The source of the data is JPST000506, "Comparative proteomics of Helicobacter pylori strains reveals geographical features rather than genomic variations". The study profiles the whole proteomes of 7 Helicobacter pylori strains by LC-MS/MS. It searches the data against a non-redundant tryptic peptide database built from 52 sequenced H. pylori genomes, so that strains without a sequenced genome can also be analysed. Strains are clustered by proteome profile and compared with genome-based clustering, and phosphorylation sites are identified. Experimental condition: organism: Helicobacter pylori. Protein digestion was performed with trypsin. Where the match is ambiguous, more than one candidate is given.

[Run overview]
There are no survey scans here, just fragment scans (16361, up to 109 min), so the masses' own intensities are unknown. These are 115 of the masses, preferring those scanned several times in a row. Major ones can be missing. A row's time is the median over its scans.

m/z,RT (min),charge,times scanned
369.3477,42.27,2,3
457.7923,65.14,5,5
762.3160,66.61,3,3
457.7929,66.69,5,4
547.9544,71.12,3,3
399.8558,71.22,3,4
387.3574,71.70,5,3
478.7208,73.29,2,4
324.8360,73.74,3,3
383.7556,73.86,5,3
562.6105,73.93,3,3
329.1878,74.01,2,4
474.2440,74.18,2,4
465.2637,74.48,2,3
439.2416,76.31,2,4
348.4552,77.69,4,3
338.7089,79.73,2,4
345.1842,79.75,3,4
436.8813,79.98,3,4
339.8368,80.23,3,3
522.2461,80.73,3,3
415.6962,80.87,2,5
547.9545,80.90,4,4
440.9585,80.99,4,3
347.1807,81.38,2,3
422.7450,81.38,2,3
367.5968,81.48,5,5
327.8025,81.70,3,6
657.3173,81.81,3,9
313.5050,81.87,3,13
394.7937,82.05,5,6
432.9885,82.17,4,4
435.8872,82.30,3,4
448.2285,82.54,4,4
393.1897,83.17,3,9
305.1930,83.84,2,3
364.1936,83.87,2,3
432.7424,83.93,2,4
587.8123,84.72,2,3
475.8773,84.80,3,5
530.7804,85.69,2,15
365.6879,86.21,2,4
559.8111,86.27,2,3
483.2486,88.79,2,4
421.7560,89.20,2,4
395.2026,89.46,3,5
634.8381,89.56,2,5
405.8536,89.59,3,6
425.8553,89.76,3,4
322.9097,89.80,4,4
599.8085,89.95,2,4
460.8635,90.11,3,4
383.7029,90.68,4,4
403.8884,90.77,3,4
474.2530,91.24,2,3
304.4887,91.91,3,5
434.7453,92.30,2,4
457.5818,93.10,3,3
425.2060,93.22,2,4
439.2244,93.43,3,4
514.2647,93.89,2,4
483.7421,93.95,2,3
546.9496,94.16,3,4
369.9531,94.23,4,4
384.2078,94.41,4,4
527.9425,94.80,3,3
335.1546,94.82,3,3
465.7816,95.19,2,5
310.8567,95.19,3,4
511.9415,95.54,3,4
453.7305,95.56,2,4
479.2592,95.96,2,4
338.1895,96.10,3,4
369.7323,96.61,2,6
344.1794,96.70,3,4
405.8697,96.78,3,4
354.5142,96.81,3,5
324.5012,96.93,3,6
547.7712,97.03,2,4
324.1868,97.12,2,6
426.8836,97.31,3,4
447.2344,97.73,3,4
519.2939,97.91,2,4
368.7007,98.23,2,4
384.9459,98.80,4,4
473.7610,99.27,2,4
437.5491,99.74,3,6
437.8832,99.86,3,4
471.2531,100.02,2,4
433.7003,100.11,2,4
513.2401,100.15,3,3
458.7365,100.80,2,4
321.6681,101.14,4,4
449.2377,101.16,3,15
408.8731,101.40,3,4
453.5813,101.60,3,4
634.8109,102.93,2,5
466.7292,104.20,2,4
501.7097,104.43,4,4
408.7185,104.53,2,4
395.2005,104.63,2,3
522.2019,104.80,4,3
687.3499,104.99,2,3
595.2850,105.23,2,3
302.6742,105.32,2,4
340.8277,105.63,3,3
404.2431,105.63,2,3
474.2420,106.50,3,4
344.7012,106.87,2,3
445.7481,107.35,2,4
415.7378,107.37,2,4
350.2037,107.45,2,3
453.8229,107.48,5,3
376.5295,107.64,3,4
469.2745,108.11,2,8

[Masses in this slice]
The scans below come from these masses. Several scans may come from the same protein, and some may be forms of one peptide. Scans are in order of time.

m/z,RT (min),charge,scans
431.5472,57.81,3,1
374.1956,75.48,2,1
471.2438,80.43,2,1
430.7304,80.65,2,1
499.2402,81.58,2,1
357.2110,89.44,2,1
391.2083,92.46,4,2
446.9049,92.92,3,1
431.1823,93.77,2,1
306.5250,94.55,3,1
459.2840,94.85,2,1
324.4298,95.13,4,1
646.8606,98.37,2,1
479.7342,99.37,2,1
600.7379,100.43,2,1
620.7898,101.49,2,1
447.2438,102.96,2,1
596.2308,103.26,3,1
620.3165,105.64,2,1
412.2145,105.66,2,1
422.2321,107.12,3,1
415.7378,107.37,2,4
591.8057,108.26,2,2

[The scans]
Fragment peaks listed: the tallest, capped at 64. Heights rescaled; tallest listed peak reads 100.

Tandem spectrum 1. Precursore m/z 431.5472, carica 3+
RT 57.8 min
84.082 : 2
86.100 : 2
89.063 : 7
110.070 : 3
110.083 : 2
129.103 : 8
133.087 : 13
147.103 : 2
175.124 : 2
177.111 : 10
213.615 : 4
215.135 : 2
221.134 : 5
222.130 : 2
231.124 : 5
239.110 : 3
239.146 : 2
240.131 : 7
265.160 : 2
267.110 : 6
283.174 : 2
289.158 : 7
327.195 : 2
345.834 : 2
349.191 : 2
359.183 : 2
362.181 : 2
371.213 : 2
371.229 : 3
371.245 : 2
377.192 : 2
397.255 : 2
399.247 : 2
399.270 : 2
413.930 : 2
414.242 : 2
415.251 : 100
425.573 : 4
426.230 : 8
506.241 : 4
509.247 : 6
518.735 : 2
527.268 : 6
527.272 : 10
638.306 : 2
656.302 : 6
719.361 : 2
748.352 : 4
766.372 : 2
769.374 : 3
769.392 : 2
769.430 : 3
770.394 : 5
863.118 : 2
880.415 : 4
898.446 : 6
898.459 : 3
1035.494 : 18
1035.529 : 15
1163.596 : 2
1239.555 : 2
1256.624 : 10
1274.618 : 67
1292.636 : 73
Match: EKHELETHNR (prob. 99%)
Fragment assignments: {"289.158": "y2", "213.615": "y3(2+)", "527.268": "y4", "656.302": "y5", "769.392": "y6", "898.446": "y7", "1035.494": "y8", "345.834": "y8(3+)", "1163.596": "y9", "766.372": "b6", "638.306": "y5-H2O", "880.415": "y7-H2O", "509.247": "y8-H2O(2+)", "240.131": "b2-H2O", "377.192": "b3-H2O", "506.241": "b4-H2O", "748.352": "b6-H2O", "1292.636": "parent", "110.070": "imm H"}

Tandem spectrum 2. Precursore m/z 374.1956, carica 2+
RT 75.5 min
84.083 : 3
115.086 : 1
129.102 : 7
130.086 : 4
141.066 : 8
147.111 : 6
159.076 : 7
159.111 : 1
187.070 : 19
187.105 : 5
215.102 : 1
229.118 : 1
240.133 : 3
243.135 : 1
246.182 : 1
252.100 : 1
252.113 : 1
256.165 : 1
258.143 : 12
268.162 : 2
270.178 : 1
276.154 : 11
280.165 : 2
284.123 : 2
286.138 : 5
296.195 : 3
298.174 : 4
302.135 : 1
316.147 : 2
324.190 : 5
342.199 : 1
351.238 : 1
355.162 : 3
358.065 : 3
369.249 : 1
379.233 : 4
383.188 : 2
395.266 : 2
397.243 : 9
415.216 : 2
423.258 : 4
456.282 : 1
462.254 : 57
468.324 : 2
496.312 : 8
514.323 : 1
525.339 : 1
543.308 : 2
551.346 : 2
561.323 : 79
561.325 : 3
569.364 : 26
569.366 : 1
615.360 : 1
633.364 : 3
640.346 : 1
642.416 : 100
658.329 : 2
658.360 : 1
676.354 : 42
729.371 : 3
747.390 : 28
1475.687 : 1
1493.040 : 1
Match: ADVSVEK (prob. 99%)
Fragment assignments: {"147.111": "y1", "276.154": "y2", "462.254": "y4", "561.325": "y5", "676.354": "y6", "187.070": "b2", "286.138": "b3", "129.102": "y1-H2O", "130.086": "y1-NH3", "543.308": "y5-H2O", "658.329": "y6-H2O", "355.162": "b4-H2O", "159.076": "a2", "258.143": "a3", "747.390": "parent", "284.123": "int(DVS-H2O)", "302.135": "int(DVS)", "316.147": "int(SVE)", "415.216": "int(VSVE)"}

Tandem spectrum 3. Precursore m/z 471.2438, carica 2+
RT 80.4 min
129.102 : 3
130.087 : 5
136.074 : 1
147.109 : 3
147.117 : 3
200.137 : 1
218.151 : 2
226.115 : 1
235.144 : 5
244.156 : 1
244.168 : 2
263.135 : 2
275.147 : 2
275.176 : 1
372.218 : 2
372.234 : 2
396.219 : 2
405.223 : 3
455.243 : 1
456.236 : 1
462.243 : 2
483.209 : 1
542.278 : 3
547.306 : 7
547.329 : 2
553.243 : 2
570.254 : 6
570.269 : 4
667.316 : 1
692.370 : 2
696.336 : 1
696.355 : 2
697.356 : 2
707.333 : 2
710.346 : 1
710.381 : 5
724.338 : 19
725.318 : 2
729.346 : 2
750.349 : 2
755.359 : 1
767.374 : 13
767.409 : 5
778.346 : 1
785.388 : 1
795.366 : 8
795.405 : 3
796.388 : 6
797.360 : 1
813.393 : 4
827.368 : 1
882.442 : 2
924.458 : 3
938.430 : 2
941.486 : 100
Match: RYYSPGAK (prob. 98%)
Fragment assignments: {"218.151": "y2", "275.176": "y3", "372.218": "y4", "785.388": "y7", "570.269": "b4", "667.316": "b5", "724.338": "b6", "795.366": "b7", "129.102": "y1-H2O", "130.087": "y1-NH3", "767.374": "y7-H2O", "553.243": "b4-NH3", "778.346": "b7-NH3", "455.243": "a3", "462.243": "parent-H2O(2+)", "941.486": "parent", "136.074": "imm Y"}

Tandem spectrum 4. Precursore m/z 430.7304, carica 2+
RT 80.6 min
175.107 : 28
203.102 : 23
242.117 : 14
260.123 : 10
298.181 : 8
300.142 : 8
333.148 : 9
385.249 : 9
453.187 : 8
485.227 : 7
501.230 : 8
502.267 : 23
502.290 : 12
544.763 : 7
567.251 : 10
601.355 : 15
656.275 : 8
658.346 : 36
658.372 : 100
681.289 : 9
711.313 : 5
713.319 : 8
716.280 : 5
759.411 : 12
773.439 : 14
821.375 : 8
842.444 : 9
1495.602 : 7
Match: TTGVNVNR (prob. 98%)
Fragment assignments: {"502.267": "y4", "658.372": "y6", "759.411": "y7", "203.102": "b2", "260.123": "b3", "242.117": "b3-H2O", "175.107": "a2"}

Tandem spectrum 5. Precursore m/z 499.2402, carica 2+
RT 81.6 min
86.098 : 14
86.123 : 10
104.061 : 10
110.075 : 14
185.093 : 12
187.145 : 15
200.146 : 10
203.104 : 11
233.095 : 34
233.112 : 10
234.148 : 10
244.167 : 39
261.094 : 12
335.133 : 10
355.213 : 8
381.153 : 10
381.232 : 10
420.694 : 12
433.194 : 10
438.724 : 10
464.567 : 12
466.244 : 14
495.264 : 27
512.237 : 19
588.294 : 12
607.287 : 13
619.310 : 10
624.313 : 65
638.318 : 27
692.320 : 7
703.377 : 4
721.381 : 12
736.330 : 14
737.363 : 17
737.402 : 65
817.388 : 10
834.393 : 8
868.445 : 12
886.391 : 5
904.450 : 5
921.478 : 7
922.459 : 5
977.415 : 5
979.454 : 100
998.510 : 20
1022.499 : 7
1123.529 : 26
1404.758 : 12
Match: EMLENHPK (prob. 99%)
Fragment assignments: {"244.167": "y2", "381.232": "y3", "495.264": "y4", "624.313": "y5", "737.402": "y6", "868.445": "y7", "261.094": "b2", "607.287": "y5-NH3", "736.330": "b6-H2O", "233.095": "a2", "381.153": "int(ENH)", "86.098": "imm L/I", "110.075": "imm H"}

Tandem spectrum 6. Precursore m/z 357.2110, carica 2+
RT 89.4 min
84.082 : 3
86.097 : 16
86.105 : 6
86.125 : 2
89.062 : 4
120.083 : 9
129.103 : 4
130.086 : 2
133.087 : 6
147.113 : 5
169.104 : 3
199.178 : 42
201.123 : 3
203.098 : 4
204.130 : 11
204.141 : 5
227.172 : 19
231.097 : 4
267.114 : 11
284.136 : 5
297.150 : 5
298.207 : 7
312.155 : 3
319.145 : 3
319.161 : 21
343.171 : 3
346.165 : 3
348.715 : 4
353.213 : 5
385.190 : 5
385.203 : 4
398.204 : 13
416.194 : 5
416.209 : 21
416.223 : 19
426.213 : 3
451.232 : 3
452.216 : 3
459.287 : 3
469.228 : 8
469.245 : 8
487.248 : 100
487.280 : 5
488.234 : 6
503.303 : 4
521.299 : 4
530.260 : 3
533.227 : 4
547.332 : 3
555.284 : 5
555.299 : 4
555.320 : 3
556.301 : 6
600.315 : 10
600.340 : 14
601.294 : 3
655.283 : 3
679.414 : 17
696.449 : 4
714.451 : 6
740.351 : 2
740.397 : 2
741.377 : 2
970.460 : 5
Match: IIAPN(+0.98)GK (prob. 99%)
Fragment assignments: {"147.113": "y1", "204.130": "y2", "319.161": "y3", "416.209": "y4", "487.248": "y5", "600.340": "y6", "227.172": "b2", "298.207": "b3", "130.086": "y1-NH3", "199.178": "a2", "86.097": "imm L/I"}

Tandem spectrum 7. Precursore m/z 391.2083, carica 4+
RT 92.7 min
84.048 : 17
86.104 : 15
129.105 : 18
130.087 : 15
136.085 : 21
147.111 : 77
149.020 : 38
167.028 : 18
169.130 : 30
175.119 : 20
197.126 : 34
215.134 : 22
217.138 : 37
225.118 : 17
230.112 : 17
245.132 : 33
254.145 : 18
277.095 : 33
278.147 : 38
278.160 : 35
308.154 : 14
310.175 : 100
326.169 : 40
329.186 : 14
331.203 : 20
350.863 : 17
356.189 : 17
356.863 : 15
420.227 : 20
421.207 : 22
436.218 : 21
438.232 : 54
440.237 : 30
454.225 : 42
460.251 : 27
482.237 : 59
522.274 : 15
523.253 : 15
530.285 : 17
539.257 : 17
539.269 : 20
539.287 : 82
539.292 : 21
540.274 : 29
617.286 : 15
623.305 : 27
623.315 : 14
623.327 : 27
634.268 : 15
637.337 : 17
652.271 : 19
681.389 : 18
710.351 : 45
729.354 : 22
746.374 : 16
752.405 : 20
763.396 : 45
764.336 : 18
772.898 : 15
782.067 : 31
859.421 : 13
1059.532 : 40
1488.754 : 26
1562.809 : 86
Match: no reliable match

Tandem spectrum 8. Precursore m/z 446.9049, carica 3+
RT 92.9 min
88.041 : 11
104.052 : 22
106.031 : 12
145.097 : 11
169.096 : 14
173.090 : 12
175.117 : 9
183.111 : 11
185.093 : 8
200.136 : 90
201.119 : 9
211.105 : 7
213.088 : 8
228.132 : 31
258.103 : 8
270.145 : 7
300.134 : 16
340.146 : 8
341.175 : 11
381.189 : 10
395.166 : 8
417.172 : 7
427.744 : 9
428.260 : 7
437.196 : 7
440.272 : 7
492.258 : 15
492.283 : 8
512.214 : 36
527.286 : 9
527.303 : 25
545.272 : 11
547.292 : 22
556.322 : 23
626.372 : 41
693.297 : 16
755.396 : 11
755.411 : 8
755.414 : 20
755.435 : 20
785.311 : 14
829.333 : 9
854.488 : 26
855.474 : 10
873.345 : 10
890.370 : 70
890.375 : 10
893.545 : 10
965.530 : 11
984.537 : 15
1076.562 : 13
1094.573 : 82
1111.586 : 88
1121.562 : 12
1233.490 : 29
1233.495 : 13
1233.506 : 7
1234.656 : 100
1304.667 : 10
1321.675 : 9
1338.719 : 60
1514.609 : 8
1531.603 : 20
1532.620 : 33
Match: NIQEVEVSHKR (prob. 99%)
Fragment assignments: {"175.117": "y1", "440.272": "y3", "527.303": "y4", "626.372": "y5", "755.414": "y6", "854.488": "y7", "427.744": "y7(2+)", "492.258": "y8(2+)", "1111.586": "y9", "228.132": "b2", "547.292": "y9-H2O(2+)", "211.105": "b2-NH3", "200.136": "a2"}

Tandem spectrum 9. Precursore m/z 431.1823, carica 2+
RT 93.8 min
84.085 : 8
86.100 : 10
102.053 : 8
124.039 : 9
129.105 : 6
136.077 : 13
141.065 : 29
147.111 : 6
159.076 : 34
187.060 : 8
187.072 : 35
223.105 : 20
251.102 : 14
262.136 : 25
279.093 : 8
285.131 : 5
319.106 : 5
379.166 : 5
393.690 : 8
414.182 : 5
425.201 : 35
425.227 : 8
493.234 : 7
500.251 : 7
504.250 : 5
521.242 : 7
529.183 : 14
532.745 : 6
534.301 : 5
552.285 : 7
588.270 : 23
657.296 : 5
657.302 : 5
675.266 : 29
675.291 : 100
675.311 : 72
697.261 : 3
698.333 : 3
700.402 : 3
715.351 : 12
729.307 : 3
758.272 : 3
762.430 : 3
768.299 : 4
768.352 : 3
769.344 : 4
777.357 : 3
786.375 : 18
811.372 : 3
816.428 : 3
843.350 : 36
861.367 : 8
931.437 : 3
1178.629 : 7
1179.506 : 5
Match: GESYYDK (prob. 80%)
Fragment assignments: {"147.111": "y1", "262.136": "y2", "425.201": "y3", "588.270": "y4", "675.291": "y5", "187.072": "b2", "657.296": "y5-H2O", "159.076": "a2", "102.053": "imm E", "136.077": "imm Y"}

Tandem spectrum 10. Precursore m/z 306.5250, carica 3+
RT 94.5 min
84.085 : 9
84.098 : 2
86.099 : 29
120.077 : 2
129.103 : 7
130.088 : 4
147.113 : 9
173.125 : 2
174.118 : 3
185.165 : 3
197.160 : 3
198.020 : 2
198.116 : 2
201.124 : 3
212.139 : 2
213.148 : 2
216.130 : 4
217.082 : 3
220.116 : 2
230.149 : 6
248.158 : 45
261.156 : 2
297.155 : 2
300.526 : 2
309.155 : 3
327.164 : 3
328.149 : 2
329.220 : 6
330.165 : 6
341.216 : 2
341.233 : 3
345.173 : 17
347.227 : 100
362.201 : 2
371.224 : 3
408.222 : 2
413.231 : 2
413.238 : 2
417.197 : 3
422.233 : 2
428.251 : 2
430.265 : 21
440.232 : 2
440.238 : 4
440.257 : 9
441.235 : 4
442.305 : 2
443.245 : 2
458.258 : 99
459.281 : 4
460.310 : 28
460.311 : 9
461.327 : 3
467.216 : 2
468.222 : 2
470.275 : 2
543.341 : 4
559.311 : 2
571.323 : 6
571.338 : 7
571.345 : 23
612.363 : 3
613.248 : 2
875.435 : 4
Match: KSEILVTK (prob. 99%)
Fragment assignments: {"147.113": "y1", "248.158": "y2", "347.227": "y3", "174.118": "y3(2+)", "460.311": "y4", "345.173": "b3", "458.258": "b4", "571.345": "b5", "129.103": "y1-H2O", "130.088": "y1-NH3", "230.149": "y2-H2O", "329.220": "y3-H2O", "442.305": "y4-H2O", "327.164": "b3-H2O", "328.149": "b3-NH3", "441.235": "b4-NH3", "430.265": "a4", "300.526": "parent-H2O(3+)", "201.124": "int(VT)", "217.082": "int(SE)", "330.165": "int(SEI)", "443.245": "int(SEIL)"}

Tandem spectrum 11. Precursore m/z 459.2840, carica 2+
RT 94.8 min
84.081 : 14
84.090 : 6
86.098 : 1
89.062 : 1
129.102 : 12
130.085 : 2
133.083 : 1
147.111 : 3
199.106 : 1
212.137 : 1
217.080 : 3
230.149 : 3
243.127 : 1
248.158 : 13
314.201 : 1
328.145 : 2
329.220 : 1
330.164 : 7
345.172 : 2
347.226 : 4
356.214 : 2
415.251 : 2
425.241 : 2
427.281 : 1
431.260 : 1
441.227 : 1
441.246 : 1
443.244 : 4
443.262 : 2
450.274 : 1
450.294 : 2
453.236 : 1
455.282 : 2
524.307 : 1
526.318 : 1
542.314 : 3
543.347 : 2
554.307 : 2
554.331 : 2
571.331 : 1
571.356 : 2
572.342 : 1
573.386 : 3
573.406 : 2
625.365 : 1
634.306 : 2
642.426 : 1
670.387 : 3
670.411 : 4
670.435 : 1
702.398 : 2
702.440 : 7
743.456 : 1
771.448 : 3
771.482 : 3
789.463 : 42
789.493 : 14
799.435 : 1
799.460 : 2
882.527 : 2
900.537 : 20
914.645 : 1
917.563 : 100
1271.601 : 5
Same neutral mass as scan 10, at another charge and at about the same time. The peaks in common include scan 10's b3, b5, y1, y2 and y3.
Match: KSEILVTK (prob. 99%)
Fragment assignments: {"147.111": "y1", "248.158": "y2", "347.226": "y3", "573.406": "y5", "702.440": "y6", "789.463": "y7", "345.172": "b3", "571.356": "b5", "670.411": "b6", "771.448": "b7", "129.102": "y1-H2O", "130.085": "y1-NH3", "230.149": "y2-H2O", "329.220": "y3-H2O", "199.106": "b2-NH3", "328.145": "b3-NH3", "441.227": "b4-NH3", "554.307": "b5-NH3", "543.347": "a5", "743.456": "a7", "450.274": "parent-H2O(2+)", "917.563": "parent", "330.164": "int(SEI)", "356.214": "int(EIL)", "443.244": "int(SEIL)", "455.282": "int(EILV)", "84.081": "imm K-NH3", "86.098": "imm L/I"}

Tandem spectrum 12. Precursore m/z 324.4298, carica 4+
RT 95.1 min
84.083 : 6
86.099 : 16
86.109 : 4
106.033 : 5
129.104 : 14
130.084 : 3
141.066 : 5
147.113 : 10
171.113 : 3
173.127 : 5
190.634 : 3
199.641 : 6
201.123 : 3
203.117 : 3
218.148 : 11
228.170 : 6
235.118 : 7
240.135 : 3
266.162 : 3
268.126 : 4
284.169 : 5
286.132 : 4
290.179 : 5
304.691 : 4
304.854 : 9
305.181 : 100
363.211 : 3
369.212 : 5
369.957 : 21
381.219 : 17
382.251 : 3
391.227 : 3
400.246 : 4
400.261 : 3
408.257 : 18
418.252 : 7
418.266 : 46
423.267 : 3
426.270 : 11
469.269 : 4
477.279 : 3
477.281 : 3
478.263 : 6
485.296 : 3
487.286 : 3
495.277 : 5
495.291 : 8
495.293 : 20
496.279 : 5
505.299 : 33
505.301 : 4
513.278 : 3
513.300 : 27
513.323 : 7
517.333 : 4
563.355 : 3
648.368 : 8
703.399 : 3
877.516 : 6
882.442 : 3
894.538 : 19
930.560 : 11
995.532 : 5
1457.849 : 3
Match: not identified

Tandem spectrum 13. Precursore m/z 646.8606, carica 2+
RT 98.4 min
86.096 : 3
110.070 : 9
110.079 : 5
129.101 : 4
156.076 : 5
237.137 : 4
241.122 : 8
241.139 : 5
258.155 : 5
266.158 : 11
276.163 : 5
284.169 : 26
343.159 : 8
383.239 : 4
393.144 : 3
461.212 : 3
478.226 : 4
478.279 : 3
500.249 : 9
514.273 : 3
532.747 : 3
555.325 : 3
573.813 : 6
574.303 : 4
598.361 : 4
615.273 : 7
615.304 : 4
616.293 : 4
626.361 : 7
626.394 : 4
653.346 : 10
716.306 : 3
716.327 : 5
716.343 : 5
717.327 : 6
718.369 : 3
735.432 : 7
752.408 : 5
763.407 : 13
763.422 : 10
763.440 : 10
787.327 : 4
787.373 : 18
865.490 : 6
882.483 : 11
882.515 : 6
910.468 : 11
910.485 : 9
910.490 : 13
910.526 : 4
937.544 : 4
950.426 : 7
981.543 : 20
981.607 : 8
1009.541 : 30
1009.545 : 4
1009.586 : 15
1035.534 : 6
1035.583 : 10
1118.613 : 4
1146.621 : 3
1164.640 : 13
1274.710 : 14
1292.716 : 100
Match: TRPLSAHFVHK (prob. 99%)
Fragment assignments: {"284.169": "y2", "383.239": "y3", "1035.583": "y9", "258.155": "b2", "555.325": "b5", "626.361": "b6", "763.422": "b7", "910.490": "b8", "1009.545": "b9", "1146.621": "b10", "573.813": "b10(2+)", "129.101": "y1-H2O", "735.432": "a7", "1292.716": "parent", "86.096": "imm L/I", "110.070": "imm H"}

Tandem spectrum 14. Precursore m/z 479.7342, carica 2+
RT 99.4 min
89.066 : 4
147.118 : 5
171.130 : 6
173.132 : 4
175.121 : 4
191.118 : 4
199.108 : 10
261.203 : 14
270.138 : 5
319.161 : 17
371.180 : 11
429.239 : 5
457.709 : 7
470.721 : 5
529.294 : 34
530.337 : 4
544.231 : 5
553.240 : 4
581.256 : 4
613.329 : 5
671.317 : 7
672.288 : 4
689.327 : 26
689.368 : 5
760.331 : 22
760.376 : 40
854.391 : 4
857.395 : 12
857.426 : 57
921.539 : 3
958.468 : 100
Match: not identified

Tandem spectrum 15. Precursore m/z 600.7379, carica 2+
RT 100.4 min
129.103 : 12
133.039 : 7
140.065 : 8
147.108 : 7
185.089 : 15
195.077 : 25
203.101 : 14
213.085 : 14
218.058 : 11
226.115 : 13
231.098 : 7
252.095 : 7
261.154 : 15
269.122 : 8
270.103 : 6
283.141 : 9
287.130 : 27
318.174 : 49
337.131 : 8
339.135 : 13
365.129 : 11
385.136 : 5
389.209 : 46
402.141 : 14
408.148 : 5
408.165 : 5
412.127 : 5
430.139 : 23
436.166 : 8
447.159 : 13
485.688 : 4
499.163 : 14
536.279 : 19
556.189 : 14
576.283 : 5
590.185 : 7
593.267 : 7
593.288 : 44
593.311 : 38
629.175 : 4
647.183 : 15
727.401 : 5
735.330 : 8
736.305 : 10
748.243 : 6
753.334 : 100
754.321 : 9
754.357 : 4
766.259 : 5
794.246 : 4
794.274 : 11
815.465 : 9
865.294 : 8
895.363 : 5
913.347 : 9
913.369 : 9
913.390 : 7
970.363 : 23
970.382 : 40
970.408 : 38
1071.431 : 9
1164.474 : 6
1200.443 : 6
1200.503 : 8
Match: ETGC(+57.02)C(+57.02)GFAGNK (prob. 99%)
Fragment assignments: {"261.154": "y2", "318.174": "y3", "389.209": "y4", "536.279": "y5", "593.311": "y6", "753.334": "y7", "913.369": "y8", "970.382": "y9", "485.688": "y9(2+)", "1071.431": "y10", "231.098": "b2", "129.103": "y1-H2O", "576.283": "y6-NH3", "736.305": "y7-NH3", "213.085": "b2-H2O", "270.103": "b3-H2O", "430.139": "b4-H2O", "647.183": "b6-H2O", "794.246": "b7-H2O", "865.294": "b8-H2O", "203.101": "a2", "218.058": "int(GC(+57.02))", "365.129": "int(C(+57.02)GF)", "436.166": "int(C(+57.02)GFA)"}

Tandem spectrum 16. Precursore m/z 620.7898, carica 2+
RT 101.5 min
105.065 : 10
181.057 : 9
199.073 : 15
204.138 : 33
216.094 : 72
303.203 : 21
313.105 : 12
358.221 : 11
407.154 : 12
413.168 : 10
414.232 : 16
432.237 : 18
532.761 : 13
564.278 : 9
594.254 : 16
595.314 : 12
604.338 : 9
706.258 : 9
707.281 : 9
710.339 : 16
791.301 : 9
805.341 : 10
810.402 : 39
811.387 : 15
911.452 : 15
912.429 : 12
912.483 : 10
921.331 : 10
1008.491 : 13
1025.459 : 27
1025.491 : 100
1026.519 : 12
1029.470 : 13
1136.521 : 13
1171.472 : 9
Match: SQNTTNYEVGK (prob. 99%)
Fragment assignments: {"204.138": "y2", "303.203": "y3", "432.237": "y4", "595.314": "y5", "810.402": "y7", "911.452": "y8", "1025.491": "y9", "216.094": "b2", "414.232": "y4-H2O", "1136.521": "y10-NH3", "199.073": "b2-NH3", "407.154": "int(NYE)"}

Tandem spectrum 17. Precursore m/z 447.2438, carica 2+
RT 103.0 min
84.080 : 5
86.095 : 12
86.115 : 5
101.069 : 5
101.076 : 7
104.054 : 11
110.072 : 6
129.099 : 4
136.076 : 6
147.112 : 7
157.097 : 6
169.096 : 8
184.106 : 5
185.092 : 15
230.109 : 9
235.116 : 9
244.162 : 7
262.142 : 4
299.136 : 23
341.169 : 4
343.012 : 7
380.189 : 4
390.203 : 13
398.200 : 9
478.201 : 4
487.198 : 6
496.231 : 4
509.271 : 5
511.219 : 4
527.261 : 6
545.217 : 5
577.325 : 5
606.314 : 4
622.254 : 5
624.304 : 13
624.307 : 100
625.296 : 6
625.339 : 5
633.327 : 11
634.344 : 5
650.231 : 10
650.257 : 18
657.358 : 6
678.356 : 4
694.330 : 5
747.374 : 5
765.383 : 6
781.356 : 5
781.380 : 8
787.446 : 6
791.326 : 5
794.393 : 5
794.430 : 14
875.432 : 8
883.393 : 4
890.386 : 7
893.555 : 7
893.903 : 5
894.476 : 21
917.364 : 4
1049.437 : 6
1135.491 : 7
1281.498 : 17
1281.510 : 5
Match: VGIPHAGDK (prob. 90%)
Fragment assignments: {"147.112": "y1", "262.142": "y2", "390.203": "y4", "527.261": "y5", "624.307": "y6", "794.430": "y8", "157.097": "b2", "747.374": "b8", "84.080": "imm K-NH3", "86.095": "imm L/I", "110.072": "imm H"}

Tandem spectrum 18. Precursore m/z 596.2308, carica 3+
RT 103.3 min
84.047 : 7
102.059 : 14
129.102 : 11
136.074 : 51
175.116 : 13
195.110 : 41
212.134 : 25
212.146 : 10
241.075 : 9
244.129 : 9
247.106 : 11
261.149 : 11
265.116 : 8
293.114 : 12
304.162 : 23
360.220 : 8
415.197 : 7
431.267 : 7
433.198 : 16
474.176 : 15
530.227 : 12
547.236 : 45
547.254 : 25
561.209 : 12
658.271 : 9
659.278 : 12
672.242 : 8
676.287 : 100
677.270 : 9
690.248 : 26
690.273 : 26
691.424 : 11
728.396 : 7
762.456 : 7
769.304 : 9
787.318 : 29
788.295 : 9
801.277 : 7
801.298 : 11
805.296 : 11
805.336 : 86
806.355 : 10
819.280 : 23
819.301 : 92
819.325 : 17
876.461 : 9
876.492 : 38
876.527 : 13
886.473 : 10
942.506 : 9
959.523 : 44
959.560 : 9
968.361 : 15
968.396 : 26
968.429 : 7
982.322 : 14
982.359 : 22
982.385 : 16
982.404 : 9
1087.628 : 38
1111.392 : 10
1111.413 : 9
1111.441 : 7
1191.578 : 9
Match: KDDDSEEYEENEER (prob. 99%)
Fragment assignments: {"175.116": "y1", "304.162": "y2", "433.198": "y3", "547.254": "y4", "676.287": "y5", "805.336": "y6", "968.396": "y7", "244.129": "b2", "474.176": "b4", "561.209": "b5", "690.248": "b6", "819.301": "b7", "982.359": "b8", "1111.413": "b9", "415.197": "y3-H2O", "530.227": "y4-NH3", "658.271": "y5-H2O", "787.318": "y6-H2O", "788.295": "y6-NH3", "672.242": "b6-H2O", "801.298": "b7-H2O", "265.116": "int(EY-CO)", "293.114": "int(EY)", "136.074": "imm Y"}

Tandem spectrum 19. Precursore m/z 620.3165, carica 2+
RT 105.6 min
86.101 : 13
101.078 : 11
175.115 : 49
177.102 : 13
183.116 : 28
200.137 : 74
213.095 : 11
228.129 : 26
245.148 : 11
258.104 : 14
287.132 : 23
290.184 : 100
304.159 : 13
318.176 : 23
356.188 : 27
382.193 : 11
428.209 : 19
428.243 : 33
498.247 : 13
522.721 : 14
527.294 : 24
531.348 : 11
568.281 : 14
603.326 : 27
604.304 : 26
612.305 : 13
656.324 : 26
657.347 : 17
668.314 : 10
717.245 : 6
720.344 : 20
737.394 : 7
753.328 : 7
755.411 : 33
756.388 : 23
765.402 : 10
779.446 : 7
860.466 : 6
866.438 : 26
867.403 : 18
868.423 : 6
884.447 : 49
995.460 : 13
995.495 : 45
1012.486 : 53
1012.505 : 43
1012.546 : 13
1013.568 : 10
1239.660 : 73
Relative to scan 8, this peptide measures about 99.07 Da lighter. Moved by the same mass: that scan's y5 to 527.294 (y4 here), y6 to 656.324 (y5 here), y7 to 755.411 (y6 here), y9 to 1012.505 (y8 here).
Match: NIQEVEVSH(+57.02)K (prob. 70%)
Fragment assignments: {"527.294": "y4", "656.324": "y5", "755.411": "y6", "884.447": "y7", "1012.505": "y8", "356.188": "b3", "737.394": "y6-H2O", "866.438": "y7-H2O", "995.495": "y8-NH3", "498.247": "y8-NH3(2+)", "200.137": "a2"}

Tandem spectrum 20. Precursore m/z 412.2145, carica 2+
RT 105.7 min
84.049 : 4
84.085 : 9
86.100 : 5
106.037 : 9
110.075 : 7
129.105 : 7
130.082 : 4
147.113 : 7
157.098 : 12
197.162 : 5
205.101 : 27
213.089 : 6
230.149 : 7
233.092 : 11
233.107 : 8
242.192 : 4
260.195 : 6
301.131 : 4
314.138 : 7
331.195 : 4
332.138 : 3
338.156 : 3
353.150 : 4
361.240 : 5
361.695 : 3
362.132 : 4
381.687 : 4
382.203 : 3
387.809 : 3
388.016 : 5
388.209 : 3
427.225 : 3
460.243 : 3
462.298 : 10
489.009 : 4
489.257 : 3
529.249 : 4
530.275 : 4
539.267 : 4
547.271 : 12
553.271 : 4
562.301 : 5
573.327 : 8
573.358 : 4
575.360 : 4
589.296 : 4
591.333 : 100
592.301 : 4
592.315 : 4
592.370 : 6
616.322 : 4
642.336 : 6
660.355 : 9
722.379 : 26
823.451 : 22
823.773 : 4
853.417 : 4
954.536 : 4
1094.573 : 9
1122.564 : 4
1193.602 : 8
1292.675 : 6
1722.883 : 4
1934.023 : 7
Match: TMETTLK (prob. 99%)
Fragment assignments: {"147.113": "y1", "260.195": "y2", "361.240": "y3", "462.298": "y4", "591.333": "y5", "722.379": "y6", "361.695": "y6(2+)", "233.092": "b2", "362.132": "b3", "573.327": "y5-H2O", "205.101": "a2"}

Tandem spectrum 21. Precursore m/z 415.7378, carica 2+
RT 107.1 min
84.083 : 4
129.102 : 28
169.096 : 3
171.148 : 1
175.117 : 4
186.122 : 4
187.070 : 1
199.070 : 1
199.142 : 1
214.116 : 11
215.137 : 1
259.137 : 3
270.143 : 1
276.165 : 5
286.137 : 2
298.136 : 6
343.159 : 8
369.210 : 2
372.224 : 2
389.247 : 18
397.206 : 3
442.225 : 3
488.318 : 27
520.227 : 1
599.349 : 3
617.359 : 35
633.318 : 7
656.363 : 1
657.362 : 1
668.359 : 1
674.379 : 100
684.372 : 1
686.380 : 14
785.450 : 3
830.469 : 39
Match: unidentified

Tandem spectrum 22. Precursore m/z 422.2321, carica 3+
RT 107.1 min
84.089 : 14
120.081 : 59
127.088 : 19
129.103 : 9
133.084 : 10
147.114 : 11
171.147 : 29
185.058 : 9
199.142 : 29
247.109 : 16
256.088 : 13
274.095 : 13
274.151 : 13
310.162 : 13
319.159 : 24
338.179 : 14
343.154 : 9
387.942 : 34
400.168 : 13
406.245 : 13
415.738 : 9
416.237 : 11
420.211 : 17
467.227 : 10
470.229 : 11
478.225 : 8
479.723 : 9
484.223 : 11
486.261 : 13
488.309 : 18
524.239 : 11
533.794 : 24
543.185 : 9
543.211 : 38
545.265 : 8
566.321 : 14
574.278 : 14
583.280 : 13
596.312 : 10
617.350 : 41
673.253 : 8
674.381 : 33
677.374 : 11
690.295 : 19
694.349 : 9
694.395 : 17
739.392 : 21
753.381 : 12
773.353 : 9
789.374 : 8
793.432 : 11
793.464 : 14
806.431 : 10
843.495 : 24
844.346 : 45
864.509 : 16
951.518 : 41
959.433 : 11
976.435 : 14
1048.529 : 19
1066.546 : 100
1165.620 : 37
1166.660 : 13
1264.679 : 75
Match: VVDSAVQK(+57.02)AYK (prob. 70%)
Fragment assignments: {"147.114": "y1", "566.321": "y4", "694.395": "y5", "793.464": "y6", "864.509": "y7", "951.518": "y8", "1066.546": "y9", "1165.620": "y10", "199.142": "b2", "129.103": "y1-H2O", "677.374": "y5-NH3", "1048.529": "y9-H2O", "171.147": "a2", "416.237": "parent-H2O(3+)"}

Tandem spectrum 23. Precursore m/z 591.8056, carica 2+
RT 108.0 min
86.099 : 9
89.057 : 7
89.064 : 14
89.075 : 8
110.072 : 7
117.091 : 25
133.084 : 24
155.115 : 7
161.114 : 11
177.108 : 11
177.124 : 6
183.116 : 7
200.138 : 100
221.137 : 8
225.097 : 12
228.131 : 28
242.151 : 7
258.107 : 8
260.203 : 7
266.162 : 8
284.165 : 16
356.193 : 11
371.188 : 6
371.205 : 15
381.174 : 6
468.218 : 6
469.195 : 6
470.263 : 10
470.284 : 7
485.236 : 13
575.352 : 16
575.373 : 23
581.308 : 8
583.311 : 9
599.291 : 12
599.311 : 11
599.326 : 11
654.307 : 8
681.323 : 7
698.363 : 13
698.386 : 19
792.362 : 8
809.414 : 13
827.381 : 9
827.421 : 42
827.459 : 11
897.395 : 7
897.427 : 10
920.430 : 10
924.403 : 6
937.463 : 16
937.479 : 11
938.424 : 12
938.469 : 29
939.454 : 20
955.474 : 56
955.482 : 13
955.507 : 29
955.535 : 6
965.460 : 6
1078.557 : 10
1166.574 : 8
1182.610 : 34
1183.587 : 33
Relative to scan 8, this peptide measures about 156.10 Da lighter. The peaks in common include that scan's b2. Shifted by that mass: scan 8's y4 to 371.205 (y3 here), y6 to 599.311 (y5 here), y7 to 698.386 (y6 here), y9 to 955.482 (y8 here).
Match: NIQEVEVSHK (prob. 99%)
Fragment assignments: {"371.205": "y3", "599.311": "y5", "698.386": "y6", "827.421": "y7", "955.482": "y8", "228.131": "b2", "356.193": "b3", "485.236": "b4", "266.162": "y2-H2O", "581.308": "y5-H2O", "809.414": "y7-H2O", "937.479": "y8-H2O", "938.469": "y8-NH3", "468.218": "b4-NH3", "200.138": "a2", "1182.610": "parent", "470.263": "int(IQEV)", "86.099": "imm L/I", "110.072": "imm H"}

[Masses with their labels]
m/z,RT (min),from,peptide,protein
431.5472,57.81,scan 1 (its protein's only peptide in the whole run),EKHELETHNR,rplF (rests on one peptide)
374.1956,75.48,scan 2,ADVSVEK,ABC transporter substrate-binding protein (A0A7K1NZV9)
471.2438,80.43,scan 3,RYYSPGAK,ABC transporter substrate-binding protein (A0A7K1NYG6)
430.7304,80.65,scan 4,TTGVNVNR,ABC transporter substrate-binding protein (A0A7K1NYG6)
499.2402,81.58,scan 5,EMLENHPK,HP_0415 (or a close relative)
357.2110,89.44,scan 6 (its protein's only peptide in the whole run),IIAPN(+0.98)GK,Carbon-nitrogen hydrolase family protein (A0A2A6S480) (rests on one peptide)
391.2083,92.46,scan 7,no label,-
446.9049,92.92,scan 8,NIQEVEVSHKR,a variant or close relative of pgk
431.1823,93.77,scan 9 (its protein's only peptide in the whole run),GESYYDK (uncertain),"ftsY, if the peptide is right (rests on one peptide)"
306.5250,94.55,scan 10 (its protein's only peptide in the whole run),KSEILVTK,exbB (or a close relative) (rests on one peptide)
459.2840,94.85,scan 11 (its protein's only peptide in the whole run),KSEILVTK,exbB (or a close relative) (rests on one peptide)
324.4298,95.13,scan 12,no label,-
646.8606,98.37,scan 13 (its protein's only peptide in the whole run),TRPLSAHFVHK,cah (rests on one peptide)
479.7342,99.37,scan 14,no label,-
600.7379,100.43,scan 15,ETGC(+57.02)C(+57.02)GFAGNK,D-lactate dehydrogenase (cytochrome) (A0A7K1P0Q3)
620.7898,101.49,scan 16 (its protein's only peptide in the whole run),SQNTTNYEVGK,fliF (rests on one peptide)
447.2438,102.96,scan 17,VGIPHAGDK,ABC transporter ATP-binding protein (A0AAE7TS30)
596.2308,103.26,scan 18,KDDDSEEYEENEER,a variant or close relative of rpoD
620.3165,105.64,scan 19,NIQEVEVSH(+57.02)K (uncertain),"a variant or close relative of pgk, if the peptide is right"
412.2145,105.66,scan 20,TMETTLK,rpoD
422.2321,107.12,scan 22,VVDSAVQK(+57.02)AYK (uncertain),"icd, if the peptide is right"
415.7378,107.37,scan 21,no label,-
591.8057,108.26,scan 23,NIQEVEVSHK,a variant or close relative of pgk

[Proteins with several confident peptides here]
- Scans 3 and 4: 2 peptides of ABC transporter substrate-binding protein (F7218_00975, A0A7K1NYG6). These scans cover residues 148-155 and 534-541 of its 549 residues.
- Scans 8 and 23: 2 peptides of Phosphoglycerate kinase (pgk, Q9ZJP1) or of its close relatives. Scan 19 may belong here too.
- Scans 18 and 20: 2 peptides of RNA polymerase sigma factor RpoD (rpoD, Q9ZMY3) or of its close relatives.